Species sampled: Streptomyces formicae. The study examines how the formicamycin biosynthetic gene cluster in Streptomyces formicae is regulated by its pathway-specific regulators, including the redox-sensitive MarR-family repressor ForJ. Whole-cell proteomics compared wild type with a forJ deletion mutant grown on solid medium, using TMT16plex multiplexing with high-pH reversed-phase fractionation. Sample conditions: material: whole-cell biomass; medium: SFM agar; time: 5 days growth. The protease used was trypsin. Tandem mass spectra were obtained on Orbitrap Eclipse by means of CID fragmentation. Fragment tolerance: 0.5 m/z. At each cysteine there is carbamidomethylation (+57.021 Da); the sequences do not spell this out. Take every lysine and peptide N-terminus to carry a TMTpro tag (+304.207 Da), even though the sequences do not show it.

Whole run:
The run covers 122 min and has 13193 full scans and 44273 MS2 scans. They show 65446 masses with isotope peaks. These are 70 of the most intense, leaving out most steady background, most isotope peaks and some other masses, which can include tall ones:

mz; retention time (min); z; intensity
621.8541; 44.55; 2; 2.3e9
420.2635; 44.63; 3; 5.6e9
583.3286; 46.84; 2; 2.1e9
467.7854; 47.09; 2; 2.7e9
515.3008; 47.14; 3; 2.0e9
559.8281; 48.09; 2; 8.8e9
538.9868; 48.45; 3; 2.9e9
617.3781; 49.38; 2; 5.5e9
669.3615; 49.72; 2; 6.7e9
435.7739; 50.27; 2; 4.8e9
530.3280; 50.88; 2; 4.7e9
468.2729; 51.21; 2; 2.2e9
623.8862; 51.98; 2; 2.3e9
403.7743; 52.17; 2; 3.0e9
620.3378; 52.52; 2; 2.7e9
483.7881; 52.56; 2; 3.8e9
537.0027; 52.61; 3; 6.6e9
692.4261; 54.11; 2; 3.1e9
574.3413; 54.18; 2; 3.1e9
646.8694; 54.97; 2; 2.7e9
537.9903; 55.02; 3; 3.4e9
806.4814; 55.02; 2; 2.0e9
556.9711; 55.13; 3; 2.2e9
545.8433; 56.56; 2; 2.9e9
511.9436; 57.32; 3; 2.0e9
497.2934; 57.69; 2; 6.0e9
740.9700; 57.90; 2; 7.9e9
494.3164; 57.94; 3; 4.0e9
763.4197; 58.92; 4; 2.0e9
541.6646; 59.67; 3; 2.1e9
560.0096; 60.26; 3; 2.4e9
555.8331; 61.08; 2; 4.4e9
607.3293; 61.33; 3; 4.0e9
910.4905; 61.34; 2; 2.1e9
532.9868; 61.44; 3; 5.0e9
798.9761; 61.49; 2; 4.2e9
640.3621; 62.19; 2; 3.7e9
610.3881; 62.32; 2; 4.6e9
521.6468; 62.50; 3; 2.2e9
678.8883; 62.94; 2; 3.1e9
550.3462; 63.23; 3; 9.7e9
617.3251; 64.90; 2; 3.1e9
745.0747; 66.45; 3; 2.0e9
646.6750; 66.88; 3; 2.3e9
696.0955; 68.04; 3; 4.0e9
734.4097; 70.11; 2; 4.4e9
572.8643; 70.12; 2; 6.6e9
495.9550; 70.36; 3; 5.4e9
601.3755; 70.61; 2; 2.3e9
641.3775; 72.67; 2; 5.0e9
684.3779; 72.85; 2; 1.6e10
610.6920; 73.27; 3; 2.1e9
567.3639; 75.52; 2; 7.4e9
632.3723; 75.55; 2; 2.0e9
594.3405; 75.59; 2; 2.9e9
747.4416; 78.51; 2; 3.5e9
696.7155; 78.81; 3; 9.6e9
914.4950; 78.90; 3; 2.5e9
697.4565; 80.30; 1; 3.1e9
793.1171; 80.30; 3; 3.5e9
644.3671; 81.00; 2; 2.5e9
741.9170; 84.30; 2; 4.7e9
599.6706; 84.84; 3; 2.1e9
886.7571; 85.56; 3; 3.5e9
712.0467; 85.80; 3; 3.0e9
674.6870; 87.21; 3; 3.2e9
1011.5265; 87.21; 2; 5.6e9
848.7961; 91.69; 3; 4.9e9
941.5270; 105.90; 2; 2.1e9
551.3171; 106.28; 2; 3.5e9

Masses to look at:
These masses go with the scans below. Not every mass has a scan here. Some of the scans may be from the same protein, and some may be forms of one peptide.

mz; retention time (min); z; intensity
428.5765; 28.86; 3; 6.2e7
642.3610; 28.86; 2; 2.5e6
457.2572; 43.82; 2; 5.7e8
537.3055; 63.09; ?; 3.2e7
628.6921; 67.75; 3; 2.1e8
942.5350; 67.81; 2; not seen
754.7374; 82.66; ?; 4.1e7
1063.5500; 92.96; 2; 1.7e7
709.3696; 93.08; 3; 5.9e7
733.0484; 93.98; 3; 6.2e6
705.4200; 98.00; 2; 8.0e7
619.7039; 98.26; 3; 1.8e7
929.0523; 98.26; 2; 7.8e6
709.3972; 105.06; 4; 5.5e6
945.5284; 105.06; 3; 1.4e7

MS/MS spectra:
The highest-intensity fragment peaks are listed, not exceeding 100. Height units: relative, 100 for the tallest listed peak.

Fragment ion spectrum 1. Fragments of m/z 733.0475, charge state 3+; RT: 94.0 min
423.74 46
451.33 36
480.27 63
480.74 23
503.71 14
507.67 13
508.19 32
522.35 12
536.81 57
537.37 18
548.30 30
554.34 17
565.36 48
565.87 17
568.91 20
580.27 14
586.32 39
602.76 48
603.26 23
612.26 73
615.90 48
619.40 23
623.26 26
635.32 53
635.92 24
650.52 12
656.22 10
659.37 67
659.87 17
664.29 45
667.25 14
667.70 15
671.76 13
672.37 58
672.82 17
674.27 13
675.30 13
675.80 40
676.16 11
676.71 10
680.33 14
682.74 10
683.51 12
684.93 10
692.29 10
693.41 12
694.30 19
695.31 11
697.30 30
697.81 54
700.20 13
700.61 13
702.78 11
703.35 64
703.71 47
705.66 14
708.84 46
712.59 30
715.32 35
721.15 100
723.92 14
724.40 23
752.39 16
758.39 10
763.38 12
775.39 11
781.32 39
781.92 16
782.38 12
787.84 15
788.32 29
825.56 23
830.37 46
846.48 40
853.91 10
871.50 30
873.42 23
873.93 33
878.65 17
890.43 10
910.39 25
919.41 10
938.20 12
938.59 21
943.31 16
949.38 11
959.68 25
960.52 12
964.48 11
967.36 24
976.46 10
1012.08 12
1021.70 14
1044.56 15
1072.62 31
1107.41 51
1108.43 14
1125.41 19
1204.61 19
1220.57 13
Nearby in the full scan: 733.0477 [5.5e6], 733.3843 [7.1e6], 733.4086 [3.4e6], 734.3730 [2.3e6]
Fragment assignments: 508.19: y4; 623.26: y5 +D; 724.40: y6 +T; 781.32: y7 +G; 910.39: y8 +E; 967.36: y9 +G; 1125.41: y11 +GT; 775.39: b4; 846.48: b5 +A; 959.68: b6 +L; 1072.62: b7 +L; 615.90: b9++ +GT; 708.84: b11++ +GE; 976.46: b16++; 763.38: y7-H2O; 960.52: b6 isotope
Suggested sequence: EELVALLGTGEGTDFDRA
How sure: 99%

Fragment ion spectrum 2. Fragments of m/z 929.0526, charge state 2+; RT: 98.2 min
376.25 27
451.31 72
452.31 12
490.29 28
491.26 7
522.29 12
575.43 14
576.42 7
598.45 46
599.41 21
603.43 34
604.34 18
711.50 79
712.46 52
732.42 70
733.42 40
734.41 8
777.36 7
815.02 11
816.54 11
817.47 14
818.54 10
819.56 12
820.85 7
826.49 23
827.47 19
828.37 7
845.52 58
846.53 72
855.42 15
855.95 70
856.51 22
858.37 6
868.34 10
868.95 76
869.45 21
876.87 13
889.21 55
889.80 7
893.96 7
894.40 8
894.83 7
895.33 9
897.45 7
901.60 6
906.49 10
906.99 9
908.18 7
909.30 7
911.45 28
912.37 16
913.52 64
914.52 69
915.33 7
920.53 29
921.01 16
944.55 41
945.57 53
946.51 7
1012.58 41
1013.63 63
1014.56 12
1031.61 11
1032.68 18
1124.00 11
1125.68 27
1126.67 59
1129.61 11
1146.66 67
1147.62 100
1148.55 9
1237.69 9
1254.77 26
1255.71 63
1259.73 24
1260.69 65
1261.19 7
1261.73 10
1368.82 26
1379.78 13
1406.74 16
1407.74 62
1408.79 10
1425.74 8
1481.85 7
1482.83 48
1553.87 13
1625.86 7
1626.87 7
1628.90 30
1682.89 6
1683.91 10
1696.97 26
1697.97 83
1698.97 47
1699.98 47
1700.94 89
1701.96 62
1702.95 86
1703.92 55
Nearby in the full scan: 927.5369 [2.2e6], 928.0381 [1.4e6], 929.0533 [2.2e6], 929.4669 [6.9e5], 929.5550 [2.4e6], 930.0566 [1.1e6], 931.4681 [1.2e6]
Fragment assignments: 451.31: y1 +K; 598.45: y2 +F; 711.50: y3 +L; 826.49: y4 +D; 913.52: y5 +S; 1012.58: y6 +V; 1125.68: y7 +I; 1254.77: y8 +E; 1481.85: y10 +NI; 376.25: b1 +A; 490.29: b2 +N; 603.43: b3 +I; 732.42: b4 +E; 845.52: b5 +I; 944.55: b6 +V; 1031.61: b7 +S; 1146.66: b8 +D; 1259.73: b9 +L; 1406.74: b10 +F; 1237.69: y8-NH3; 1013.63: b7-H2O; 1129.61: b8-NH3; 575.43: a3; 817.47: a5; 452.31: y1 isotope; 491.26: b2 isotope; 599.41: y2 isotope; 604.34: b3 isotope; 733.42: b4 isotope
Suggested sequence: ANIEIVSDLFK
How sure: 99%

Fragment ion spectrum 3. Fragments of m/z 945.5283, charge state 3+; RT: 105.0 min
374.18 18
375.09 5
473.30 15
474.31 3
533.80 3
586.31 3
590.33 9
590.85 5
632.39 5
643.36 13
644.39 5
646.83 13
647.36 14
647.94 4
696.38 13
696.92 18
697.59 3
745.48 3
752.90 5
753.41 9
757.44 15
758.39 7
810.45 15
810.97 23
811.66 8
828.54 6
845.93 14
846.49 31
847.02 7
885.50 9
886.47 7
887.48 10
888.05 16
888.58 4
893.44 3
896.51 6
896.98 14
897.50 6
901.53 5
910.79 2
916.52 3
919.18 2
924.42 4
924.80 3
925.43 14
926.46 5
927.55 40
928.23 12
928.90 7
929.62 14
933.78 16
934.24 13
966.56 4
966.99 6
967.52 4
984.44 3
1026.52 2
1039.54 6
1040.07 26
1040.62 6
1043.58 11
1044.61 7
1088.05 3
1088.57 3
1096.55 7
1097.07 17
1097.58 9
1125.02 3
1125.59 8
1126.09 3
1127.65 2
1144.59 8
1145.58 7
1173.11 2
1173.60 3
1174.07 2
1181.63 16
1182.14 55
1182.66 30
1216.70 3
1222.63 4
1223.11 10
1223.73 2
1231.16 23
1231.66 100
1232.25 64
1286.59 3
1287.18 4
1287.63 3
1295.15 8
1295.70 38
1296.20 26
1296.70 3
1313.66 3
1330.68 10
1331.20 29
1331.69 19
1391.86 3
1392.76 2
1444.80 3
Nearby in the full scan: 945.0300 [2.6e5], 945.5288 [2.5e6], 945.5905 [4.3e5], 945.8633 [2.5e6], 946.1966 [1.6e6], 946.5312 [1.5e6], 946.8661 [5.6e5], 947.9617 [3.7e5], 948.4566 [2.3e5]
Fragment assignments: 374.18: y3 +QAR; 473.30: y4 +V; 586.31: y5 +L; 643.36: y6 +G; 757.44: y7 +N; 885.50: y8 +Q; 1043.58: y10 +TG; 1144.59: y11 +T; 1330.68: y13 +DA; 828.54: y16++ +LVL; 590.33: b8++; 647.36: b9++ +L; 1391.86: b10 +V; 696.38: b10++; 846.49: b13++ +LDA; 896.98: b14++ +T; 1040.07: b17++ +TGQ; 1097.07: b18++ +N; 1182.14: b20++ +GL; 1231.66: b21++ +V; 1295.70: b22++ +Q; 1331.20: b23++ +A; 887.48: b14-H2O++; 810.45: b12++ or a5; 925.43: y9-NH3 or y18-H2O++; 375.09: y3 isotope; 474.31: y4 isotope; 644.39: y6 isotope; 758.39: y7 isotope; 886.47: y8 isotope; 1044.61: y10 isotope; 1145.58: y11 isotope; 1392.76: b10 isotope
Suggested sequence: HAPLDEVLLVLDATTGQNGLVQAR
How sure: 99%

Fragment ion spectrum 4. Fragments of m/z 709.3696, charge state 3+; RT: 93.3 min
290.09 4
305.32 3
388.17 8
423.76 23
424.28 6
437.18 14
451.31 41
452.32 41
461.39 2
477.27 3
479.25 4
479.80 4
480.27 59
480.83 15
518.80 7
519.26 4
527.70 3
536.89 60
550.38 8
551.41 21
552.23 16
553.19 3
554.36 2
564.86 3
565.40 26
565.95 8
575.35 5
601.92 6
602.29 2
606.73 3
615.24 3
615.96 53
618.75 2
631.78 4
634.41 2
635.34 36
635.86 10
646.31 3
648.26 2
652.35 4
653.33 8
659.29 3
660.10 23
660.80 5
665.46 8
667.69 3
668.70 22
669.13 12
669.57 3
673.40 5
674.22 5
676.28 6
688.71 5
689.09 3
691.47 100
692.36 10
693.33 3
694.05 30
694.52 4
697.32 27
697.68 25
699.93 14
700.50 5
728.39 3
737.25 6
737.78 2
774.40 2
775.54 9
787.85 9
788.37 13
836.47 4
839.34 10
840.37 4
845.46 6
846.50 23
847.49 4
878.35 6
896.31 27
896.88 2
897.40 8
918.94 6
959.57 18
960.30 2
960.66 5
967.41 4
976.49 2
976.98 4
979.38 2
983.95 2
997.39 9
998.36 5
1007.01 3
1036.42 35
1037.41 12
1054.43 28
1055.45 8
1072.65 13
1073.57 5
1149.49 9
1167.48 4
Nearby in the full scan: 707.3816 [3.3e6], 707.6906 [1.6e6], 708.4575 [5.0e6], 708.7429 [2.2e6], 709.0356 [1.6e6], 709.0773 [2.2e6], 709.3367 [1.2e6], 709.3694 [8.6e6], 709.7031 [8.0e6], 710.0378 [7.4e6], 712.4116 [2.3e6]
Relative to scan 1, this peptide measures about 71.03 Da lighter. Recurring here: that scan's b4, b5, b6, b7, b9++ and b16++. Moved by the same mass: scan 1's y4 to 437.18 (y3 here), y5 to 552.23 (y4 here), y6 to 653.33 (y5 here), y8 to 839.34 (y7 here), y9 to 896.31 (y8 here).
Fragment assignments: 290.09: y2 +DR; 437.18: y3 +F; 552.23: y4 +D; 653.33: y5 +T; 839.34: y7 +EG; 896.31: y8 +G; 997.39: y9 +T; 1054.43: y10 +G; 527.70: y10++; 1167.48: y11 +L; 775.54: b4; 388.17: b4++; 846.50: b5 +A; 423.76: b5++; 959.57: b6 +L; 480.27: b6++; 1072.65: b7 +L; 536.89: b7++; 565.40: b8++ +G; 615.96: b9++ +T; 788.37: b13++; 845.46: b14++ +D; 976.49: b16++ +FD; 1149.49: y11-H2O; 635.34: b10-H2O++; 699.93: b11-H2O++; 553.19: y4 isotope; 840.37: y7 isotope; 847.49: b5 isotope; 998.36: y9 isotope; 1055.45: y10 isotope; 1073.57: b7 isotope
Suggested sequence: EELVALLGTGEGTDFDR
How sure: 99%

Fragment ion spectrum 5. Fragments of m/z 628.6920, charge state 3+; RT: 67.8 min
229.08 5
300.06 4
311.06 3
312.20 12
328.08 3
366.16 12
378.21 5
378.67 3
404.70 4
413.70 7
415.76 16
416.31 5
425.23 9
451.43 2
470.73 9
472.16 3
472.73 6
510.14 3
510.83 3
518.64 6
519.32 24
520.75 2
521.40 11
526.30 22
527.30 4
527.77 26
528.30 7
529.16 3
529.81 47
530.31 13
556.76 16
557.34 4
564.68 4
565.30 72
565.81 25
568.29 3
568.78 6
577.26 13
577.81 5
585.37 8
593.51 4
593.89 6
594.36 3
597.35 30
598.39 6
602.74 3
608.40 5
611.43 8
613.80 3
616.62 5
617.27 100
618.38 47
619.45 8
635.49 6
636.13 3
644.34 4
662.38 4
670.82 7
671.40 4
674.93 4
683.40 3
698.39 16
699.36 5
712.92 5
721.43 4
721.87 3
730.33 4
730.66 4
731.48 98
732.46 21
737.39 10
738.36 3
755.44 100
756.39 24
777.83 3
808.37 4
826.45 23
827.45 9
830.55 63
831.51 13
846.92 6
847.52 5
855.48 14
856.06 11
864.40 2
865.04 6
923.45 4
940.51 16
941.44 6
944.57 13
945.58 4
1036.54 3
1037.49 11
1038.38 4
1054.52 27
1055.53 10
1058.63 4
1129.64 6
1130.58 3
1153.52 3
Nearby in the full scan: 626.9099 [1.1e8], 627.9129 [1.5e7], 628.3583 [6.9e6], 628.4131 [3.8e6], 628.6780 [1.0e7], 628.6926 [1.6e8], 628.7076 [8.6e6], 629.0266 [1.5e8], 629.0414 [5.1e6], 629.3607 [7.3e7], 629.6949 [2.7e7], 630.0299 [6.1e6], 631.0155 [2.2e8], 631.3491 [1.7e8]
Fragment assignments: 312.20: y2 +HR; 425.23: y3 +L; 526.30: y4 +T; 597.35: y5 +A; 698.39: y6 +T; 755.44: y7 +G; 378.21: y7++; 826.45: y8 +A; 413.70: y8++; 940.51: y9 +N; 470.73: y9++; 1054.52: y10 +N; 527.77: y10++; 1153.52: y11 +V; 577.26: y11++; 683.40: y13++ +VL; 519.32: b2 +VD; 731.48: b4 +VL; 830.55: b5 +V; 415.76: b5++; 944.57: b6 +N; 1058.63: b7 +N; 529.81: b7++; 1129.64: b8 +A; 565.30: b8++; 855.48: b14++; 737.39: y7-H2O; 1037.49: y10-NH3; 527.30: y4 isotope; 598.39: y5 isotope; 699.36: y6 isotope; 732.46: b4 isotope; 756.39: y7 isotope; 827.45: y8 isotope; 831.51: b5 isotope; 941.44: y9 isotope; 945.58: b6 isotope; 1038.38: y10-NH3 isotope; 1055.53: y10 isotope; 1130.58: b8 isotope
Suggested sequence: VDVLVNNAGTATLHR
How sure: 99%

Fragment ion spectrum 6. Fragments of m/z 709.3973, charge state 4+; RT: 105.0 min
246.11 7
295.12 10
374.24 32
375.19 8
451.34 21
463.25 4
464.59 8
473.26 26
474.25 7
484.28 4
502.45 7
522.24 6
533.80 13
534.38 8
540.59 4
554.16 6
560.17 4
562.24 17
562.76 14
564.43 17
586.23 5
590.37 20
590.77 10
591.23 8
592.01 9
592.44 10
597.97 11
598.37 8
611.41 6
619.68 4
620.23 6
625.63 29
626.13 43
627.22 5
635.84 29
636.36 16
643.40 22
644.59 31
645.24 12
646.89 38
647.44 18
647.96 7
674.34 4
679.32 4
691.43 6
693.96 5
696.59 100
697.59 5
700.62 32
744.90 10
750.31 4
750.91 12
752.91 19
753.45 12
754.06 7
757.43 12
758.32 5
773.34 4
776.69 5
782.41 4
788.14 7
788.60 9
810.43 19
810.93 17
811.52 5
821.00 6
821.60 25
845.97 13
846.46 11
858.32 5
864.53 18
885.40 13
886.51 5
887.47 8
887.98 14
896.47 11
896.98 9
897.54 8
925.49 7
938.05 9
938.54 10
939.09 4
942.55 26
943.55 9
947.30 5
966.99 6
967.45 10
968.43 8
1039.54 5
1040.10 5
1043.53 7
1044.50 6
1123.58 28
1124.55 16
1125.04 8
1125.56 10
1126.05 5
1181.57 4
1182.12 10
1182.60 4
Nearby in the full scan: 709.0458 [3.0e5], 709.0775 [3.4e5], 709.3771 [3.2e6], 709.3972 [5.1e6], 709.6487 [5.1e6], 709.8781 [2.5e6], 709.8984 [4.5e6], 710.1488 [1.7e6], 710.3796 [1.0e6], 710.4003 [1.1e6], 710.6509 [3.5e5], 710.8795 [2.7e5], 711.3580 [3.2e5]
Same neutral mass as scan 3, at another charge and at about the same time. Recurring here: scan 3's b9++, b10++, b20++, y3, y4, y6, y7 and y10.
Fragment assignments: 246.11: y2 +AR; 374.24: y3 +Q; 473.26: y4 +V; 643.40: y6 +GL; 757.43: y7 +N; 942.55: y9 +GQ; 1043.53: y10 +T; 967.45: b6; 533.80: b7++ +V; 590.37: b8++ +L; 646.89: b9++ +L; 696.59: b10++ +V; 752.91: b11++ +L; 810.93: b12++ +D; 845.97: b13++ +A; 896.47: b14++ +T; 1125.04: b19++; 1182.12: b20++ +L; 592.44: b3-H2O; 938.05: b15-H2O++; 885.40: y8 or y17++; 375.19: y3 isotope; 474.25: y4 isotope; 758.32: y7 isotope; 943.55: y9 isotope; 968.43: b6 isotope
Suggested sequence: HAPLDEVLLVLDATTGQNGLVQAR
How sure: 99%

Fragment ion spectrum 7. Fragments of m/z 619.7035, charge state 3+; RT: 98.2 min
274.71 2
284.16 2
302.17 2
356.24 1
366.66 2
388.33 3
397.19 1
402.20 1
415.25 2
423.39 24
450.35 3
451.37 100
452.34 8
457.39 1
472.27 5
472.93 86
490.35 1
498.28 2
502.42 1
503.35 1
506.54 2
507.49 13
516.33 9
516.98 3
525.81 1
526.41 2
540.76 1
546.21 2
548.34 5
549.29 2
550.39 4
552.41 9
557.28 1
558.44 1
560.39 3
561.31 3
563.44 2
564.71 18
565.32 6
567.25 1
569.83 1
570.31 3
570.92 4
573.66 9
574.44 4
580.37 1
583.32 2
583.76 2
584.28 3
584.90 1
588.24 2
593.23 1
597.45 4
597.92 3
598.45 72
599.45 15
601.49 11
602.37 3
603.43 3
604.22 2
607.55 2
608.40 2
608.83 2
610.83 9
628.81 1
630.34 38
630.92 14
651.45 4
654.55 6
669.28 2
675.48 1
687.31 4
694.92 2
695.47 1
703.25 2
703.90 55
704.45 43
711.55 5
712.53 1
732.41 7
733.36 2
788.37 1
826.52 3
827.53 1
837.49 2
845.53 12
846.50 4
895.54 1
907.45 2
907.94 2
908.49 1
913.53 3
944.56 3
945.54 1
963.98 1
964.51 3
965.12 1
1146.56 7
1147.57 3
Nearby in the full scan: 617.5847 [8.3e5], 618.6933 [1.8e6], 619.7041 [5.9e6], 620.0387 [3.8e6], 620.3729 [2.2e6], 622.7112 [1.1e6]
Same neutral mass as scan 2, at another charge and at about the same time. The peaks in common include that scan's b3, b5, b6, y1, y2, y3, y4 and y5.
Fragment assignments: 451.37: y1 +K; 598.45: y2 +F; 711.55: y3 +L; 826.52: y4 +D; 913.53: y5 +S; 563.44: y7++ +IV; 603.43: b3 +ANI; 845.53: b5 +EI; 423.39: b5++; 944.56: b6 +V; 472.93: b6++; 516.33: b7++ +S; 573.66: b8++ +D; 630.34: b9++ +L; 703.90: b10++ +F; 472.27: b2-H2O; 564.71: b8-H2O++; 452.34: y1 isotope; 599.45: y2 isotope; 712.53: y3 isotope; 827.53: y4 isotope; 846.50: b5 isotope; 945.54: b6 isotope
Suggested sequence: ANIEIVSDLFK
How sure: 99%

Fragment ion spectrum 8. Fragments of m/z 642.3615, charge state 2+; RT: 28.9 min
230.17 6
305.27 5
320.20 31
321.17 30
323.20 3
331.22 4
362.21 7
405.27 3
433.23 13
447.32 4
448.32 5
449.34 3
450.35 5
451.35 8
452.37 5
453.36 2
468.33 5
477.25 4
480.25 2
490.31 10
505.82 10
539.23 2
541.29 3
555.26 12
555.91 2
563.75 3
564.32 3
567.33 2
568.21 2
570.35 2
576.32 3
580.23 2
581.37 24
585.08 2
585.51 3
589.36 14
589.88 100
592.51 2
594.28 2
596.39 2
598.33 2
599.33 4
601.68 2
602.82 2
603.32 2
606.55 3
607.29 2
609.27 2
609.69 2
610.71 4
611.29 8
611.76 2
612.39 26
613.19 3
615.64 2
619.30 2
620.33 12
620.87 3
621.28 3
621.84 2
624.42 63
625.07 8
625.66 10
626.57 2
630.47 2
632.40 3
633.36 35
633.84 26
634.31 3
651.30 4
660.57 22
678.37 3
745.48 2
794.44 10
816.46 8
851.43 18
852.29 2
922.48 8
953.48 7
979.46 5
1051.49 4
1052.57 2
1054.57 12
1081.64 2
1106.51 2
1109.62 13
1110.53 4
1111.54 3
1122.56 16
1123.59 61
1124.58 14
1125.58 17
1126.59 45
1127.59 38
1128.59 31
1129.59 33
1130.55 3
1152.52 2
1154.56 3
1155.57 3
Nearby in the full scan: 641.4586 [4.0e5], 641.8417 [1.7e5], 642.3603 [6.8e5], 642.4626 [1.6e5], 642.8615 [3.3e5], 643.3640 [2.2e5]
Fragment assignments: 331.22: y3 +GVR; 468.33: y4 +H; 794.44: y8; 851.43: y9 +G; 922.48: y10 +A; 362.21: b1 +G; 433.23: b2 +A; 490.31: b3 +G; 745.48: b6 +PGT; 816.46: b7 +A; 953.48: b8 +H; 505.82: b9++ +G; 1109.62: b10 +V; 555.26: b10++; 405.27: a2; 633.36: prec-H2O++; 852.29: y9 isotope; 1110.53: b10 isotope
Suggested sequence: GAGPGTAHGVR
How sure: 99%

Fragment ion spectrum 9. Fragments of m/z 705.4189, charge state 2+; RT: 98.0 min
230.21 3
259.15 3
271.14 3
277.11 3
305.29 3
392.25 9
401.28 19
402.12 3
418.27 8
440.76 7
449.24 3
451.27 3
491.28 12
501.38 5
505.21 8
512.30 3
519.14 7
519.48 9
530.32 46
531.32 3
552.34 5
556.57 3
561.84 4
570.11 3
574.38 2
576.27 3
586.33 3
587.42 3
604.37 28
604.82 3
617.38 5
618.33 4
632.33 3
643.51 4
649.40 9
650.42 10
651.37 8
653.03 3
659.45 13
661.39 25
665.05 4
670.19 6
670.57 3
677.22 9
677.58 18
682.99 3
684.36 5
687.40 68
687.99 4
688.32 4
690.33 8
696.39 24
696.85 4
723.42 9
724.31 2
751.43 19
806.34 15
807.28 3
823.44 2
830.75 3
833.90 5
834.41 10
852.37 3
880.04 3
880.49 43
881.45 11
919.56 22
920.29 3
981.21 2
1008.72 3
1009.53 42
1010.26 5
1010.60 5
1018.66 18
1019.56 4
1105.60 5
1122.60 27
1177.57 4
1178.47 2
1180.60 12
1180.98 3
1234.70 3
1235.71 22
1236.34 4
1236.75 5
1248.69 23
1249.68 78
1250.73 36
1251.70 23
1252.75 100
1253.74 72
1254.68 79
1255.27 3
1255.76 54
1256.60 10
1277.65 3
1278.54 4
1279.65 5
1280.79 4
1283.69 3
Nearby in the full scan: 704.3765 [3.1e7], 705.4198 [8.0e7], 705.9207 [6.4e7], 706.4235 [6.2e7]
Fragment assignments: 401.28: y3 +LLR; 530.32: y4 +E; 659.45: y5 +E; 806.34: y6 +F; 919.56: y7 +L; 1018.66: y8 +V; 392.25: b1 +S; 491.28: b2 +V; 604.37: b3 +L; 751.43: b4 +F; 880.49: b5 +E; 1009.53: b6 +E; 1122.60: b7 +L; 1235.71: b8 +L; 271.14: y2-NH3; 512.30: y4-H2O; 586.33: b3-H2O; 723.42: a4; 696.39: prec-H2O++; 402.12: y3 isotope; 531.32: y4 isotope; 807.28: y6 isotope; 881.45: b5 isotope; 1019.56: y8 isotope
Suggested sequence: SVLFEELLR
How sure: 99%

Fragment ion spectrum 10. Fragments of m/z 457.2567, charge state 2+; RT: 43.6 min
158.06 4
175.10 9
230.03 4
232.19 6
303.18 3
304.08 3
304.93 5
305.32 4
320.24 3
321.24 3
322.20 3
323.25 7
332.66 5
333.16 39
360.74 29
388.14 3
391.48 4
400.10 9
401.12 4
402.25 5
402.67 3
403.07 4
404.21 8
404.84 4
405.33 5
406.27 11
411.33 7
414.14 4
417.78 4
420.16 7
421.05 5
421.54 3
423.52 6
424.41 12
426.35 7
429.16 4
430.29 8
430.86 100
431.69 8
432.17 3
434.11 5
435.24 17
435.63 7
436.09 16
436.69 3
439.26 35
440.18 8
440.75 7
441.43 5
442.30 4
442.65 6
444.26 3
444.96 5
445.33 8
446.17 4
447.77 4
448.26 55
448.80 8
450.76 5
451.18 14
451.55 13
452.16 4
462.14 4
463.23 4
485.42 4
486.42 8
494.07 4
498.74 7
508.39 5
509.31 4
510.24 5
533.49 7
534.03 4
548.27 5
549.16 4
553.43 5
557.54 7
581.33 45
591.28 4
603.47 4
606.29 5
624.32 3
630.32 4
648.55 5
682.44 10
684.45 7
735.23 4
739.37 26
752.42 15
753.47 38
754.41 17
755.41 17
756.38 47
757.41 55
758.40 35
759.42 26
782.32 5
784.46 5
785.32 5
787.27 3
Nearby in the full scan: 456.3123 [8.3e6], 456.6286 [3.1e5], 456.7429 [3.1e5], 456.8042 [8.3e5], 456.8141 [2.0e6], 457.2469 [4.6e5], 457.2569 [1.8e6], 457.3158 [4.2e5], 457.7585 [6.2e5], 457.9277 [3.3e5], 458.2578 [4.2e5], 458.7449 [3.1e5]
Fragment assignments: none made
Suggested sequence: no confident match

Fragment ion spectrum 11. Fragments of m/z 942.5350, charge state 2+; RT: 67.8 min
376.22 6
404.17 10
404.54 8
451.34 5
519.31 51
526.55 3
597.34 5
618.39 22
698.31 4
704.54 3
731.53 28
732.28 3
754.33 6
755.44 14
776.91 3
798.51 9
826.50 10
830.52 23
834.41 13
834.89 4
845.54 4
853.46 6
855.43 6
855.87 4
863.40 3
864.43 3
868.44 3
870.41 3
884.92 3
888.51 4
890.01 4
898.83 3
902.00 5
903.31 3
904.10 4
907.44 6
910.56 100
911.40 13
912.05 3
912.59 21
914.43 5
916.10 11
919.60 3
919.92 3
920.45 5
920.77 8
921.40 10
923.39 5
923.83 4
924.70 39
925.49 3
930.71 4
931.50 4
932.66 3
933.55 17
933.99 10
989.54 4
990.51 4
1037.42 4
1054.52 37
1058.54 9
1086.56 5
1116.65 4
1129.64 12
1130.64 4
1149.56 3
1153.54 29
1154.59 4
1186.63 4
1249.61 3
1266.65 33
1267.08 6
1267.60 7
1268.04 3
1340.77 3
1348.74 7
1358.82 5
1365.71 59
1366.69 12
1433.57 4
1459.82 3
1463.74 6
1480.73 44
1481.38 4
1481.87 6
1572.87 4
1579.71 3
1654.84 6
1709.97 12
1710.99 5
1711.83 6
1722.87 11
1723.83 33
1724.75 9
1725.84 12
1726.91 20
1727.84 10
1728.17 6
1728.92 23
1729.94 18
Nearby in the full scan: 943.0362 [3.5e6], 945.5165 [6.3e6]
Same neutral mass as scan 5, at another charge and at about the same time. Shared peaks include that scan's b7, b8, y5, y6, y7, y8, y10 and y11.
Fragment assignments: 597.34: y5; 698.31: y6 +T; 755.44: y7 +G; 826.50: y8 +A; 1054.52: y10 +NN; 1153.54: y11 +V; 1266.65: y12 +L; 1365.71: y13 +V; 1480.73: y14 +D; 404.17: b1 +V; 519.31: b2 +D; 618.39: b3 +V; 731.53: b4 +L; 830.52: b5 +V; 1058.54: b7 +NN; 1129.64: b8 +A; 1186.63: b9 +G; 1358.82: b11 +TA; 1459.82: b12 +T; 1572.87: b13 +L; 1709.97: b14 +H; 923.39: y9-NH3; 1037.42: y10-NH3; 1249.61: y12-NH3; 1348.74: y13-NH3; 1463.74: y14-NH3; 1340.77: b11-H2O; 376.22: a1; 933.55: prec-H2O++; 1130.64: b8 isotope; 1154.59: y11 isotope; 1366.69: y13 isotope; 1710.99: b14 isotope
Suggested sequence: VDVLVNNAGTATLHR
How sure: 99%

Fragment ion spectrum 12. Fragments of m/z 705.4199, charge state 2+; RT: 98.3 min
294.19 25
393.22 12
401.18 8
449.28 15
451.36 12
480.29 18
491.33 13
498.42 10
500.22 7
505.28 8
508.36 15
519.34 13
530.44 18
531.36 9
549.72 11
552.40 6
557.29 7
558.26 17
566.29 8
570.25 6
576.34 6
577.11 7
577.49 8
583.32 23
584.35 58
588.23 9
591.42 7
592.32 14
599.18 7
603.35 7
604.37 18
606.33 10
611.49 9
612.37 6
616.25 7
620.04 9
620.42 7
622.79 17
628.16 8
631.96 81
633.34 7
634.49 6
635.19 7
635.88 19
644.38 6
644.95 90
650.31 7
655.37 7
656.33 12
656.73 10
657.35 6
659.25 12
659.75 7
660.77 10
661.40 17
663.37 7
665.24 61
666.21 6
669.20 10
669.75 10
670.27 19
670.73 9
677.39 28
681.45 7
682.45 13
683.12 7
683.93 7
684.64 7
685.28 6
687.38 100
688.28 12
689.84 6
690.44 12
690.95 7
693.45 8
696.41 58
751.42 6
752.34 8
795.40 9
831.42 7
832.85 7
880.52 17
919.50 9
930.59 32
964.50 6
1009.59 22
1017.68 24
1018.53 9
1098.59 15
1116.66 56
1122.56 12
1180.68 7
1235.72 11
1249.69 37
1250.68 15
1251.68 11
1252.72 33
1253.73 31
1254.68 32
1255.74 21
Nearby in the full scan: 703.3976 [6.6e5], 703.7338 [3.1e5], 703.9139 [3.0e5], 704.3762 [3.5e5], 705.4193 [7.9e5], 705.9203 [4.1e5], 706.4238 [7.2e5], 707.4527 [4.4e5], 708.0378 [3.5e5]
Same precursor as scan 9 and at about the same time. Shared peaks include that scan's b5, b6, b7, b8, y3, y4, y5 and y7.
Fragment assignments: 401.18: y3 +LLR; 530.44: y4 +E; 659.25: y5 +E; 919.50: y7 +LF; 491.33: b2 +SV; 604.37: b3 +L; 751.42: b4 +F; 880.52: b5 +E; 1009.59: b6 +E; 1122.56: b7 +L; 1235.72: b8 +L; 576.34: a3; 696.41: prec-H2O++
Suggested sequence: SVLFEELLR
How sure: 90%

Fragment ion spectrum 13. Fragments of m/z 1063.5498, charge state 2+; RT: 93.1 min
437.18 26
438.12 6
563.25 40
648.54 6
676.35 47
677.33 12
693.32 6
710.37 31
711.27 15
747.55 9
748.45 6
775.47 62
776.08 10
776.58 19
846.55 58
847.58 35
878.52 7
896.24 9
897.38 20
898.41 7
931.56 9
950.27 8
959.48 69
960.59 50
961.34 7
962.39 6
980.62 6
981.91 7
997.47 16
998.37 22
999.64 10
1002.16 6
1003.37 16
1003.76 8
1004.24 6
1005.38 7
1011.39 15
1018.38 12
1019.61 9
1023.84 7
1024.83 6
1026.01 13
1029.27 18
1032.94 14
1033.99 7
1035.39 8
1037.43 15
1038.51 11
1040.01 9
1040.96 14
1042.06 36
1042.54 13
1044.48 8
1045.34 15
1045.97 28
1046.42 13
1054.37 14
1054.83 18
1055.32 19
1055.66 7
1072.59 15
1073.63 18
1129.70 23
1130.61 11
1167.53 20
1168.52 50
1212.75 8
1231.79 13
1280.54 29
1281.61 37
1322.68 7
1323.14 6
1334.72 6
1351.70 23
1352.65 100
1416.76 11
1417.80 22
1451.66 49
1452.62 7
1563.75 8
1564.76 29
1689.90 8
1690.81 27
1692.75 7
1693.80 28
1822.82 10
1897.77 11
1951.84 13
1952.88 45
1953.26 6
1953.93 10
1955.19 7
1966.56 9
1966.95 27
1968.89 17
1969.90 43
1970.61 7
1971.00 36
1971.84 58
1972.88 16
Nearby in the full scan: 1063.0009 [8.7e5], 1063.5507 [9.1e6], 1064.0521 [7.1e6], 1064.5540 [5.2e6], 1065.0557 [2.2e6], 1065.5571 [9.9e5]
Same neutral mass as scan 4, in a different charge state and at about the same time. Shared peaks include that scan's b5, b6, b7, y3, y8, y9, y10 and y11.
Fragment assignments: 437.18: y3 +FDR; 710.37: y6 +GTD; 896.24: y8 +GE; 997.47: y9 +T; 1054.37: y10 +G; 1167.53: y11 +L; 1280.54: y12 +L; 1351.70: y13 +A; 1563.75: y15 +LV; 1692.75: y16 +E; 563.25: b2 +EE; 676.35: b3 +L; 775.47: b4 +V; 846.55: b5 +A; 959.48: b6 +L; 1072.59: b7 +L; 1129.70: b8 +G; 1416.76: b11 +TGE; 1689.90: b14 +GTD; 1951.84: b16 +FD; 693.32: y6-NH3; 1037.43: y10-NH3; 1334.72: y13-NH3; 1212.75: b9-H2O; 931.56: a6; 438.12: y3 isotope; 677.33: b3 isotope; 711.27: y6 isotope; 847.58: b5 isotope; 960.59: b6 isotope; 1038.51: y10-NH3 isotope; 1130.61: b8 isotope
Suggested sequence: EELVALLGTGEGTDFDR
How sure: 99%

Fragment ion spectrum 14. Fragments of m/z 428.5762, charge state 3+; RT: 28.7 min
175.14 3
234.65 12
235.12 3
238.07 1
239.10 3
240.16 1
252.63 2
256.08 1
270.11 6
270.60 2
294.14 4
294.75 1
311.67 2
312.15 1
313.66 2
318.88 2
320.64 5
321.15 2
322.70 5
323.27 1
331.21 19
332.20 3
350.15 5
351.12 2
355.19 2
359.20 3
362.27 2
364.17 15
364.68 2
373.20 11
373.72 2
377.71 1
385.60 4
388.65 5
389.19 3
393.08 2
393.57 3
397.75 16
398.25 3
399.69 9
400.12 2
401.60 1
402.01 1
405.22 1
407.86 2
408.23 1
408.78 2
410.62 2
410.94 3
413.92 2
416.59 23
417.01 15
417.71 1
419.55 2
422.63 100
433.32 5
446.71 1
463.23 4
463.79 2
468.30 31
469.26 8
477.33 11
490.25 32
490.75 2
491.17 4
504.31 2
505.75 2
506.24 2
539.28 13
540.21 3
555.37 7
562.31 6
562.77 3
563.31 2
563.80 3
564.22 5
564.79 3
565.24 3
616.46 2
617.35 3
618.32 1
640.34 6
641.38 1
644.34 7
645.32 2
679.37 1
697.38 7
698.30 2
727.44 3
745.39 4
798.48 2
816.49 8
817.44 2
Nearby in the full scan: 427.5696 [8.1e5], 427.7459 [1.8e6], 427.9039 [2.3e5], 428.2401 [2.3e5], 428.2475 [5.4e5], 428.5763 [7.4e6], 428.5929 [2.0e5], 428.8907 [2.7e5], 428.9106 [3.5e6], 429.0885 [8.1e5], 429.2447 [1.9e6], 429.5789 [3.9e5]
Same neutral mass as scan 8, at another charge and at about the same time. Recurring here: scan 8's b1, b2, b3, b6, b7, b9++, y3 and y4.
Fragment assignments: 175.14: y1 +R; 331.21: y3 +GV; 468.30: y4 +H; 234.65: y4++; 539.28: y5 +A; 270.11: y5++; 640.34: y6 +T; 320.64: y6++; 697.38: y7 +G; 397.75: y8++ +P; 362.27: b1 +G; 433.32: b2 +A; 490.25: b3 +G; 644.34: b5 +PG; 745.39: b6 +T; 373.20: b6++; 816.49: b7 +A; 477.33: b8++ +H; 505.75: b9++ +G; 727.44: b6-H2O; 364.17: b6-H2O++; 399.69: b7-H2O++; 422.63: prec-H2O+++; 469.26: y4 isotope; 540.21: y5 isotope; 641.38: y6 isotope; 645.32: b5 isotope; 698.30: y7 isotope; 817.44: b7 isotope
Suggested sequence: GAGPGTAHGVR
How sure: 99%

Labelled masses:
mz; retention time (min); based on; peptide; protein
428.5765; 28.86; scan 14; GAGPGTAHGVR; 3-oxoacyl-[acyl-carrier protein] reductase (A0A291Q2K7)
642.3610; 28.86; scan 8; GAGPGTAHGVR; 3-oxoacyl-[acyl-carrier protein] reductase (A0A291Q2K7)
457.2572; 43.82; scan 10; unassigned; -
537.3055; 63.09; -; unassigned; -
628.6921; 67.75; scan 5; VDVLVNNAGTATLHR; 3-oxoacyl-[acyl-carrier protein] reductase (A0A291Q2K7)
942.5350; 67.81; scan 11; VDVLVNNAGTATLHR; 3-oxoacyl-[acyl-carrier protein] reductase (A0A291Q2K7)
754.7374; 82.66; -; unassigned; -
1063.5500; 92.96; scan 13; EELVALLGTGEGTDFDR; ftsY
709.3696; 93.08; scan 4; EELVALLGTGEGTDFDR; ftsY
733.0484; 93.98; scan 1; EELVALLGTGEGTDFDRA; ftsY
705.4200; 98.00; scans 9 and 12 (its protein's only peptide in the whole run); SVLFEELLR; Transcriptional regulator, TetR family (A0A291Q5M4) (rests on one peptide)
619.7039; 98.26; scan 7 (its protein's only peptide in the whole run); ANIEIVSDLFK; Secreted protein (A0A291Q3D1) (rests on one peptide)
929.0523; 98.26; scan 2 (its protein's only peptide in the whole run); ANIEIVSDLFK; Secreted protein (A0A291Q3D1) (rests on one peptide)
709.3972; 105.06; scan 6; HAPLDEVLLVLDATTGQNGLVQAR; ftsY
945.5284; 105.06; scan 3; HAPLDEVLLVLDATTGQNGLVQAR; ftsY

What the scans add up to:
- Scans 1, 3, 4, 6 and 13: 3 peptides of Signal recognition particle receptor FtsY (ftsY, A0A291QGP8). These scans cover residues 202-219 and 343-366 of its 429 residues.
- Scans 5, 8, 11 and 14: 2 peptides of 3-oxoacyl-[acyl-carrier protein] reductase (KY5_0707, A0A291Q2K7). These scans cover residues 53-63 and 86-100 of its 275 residues.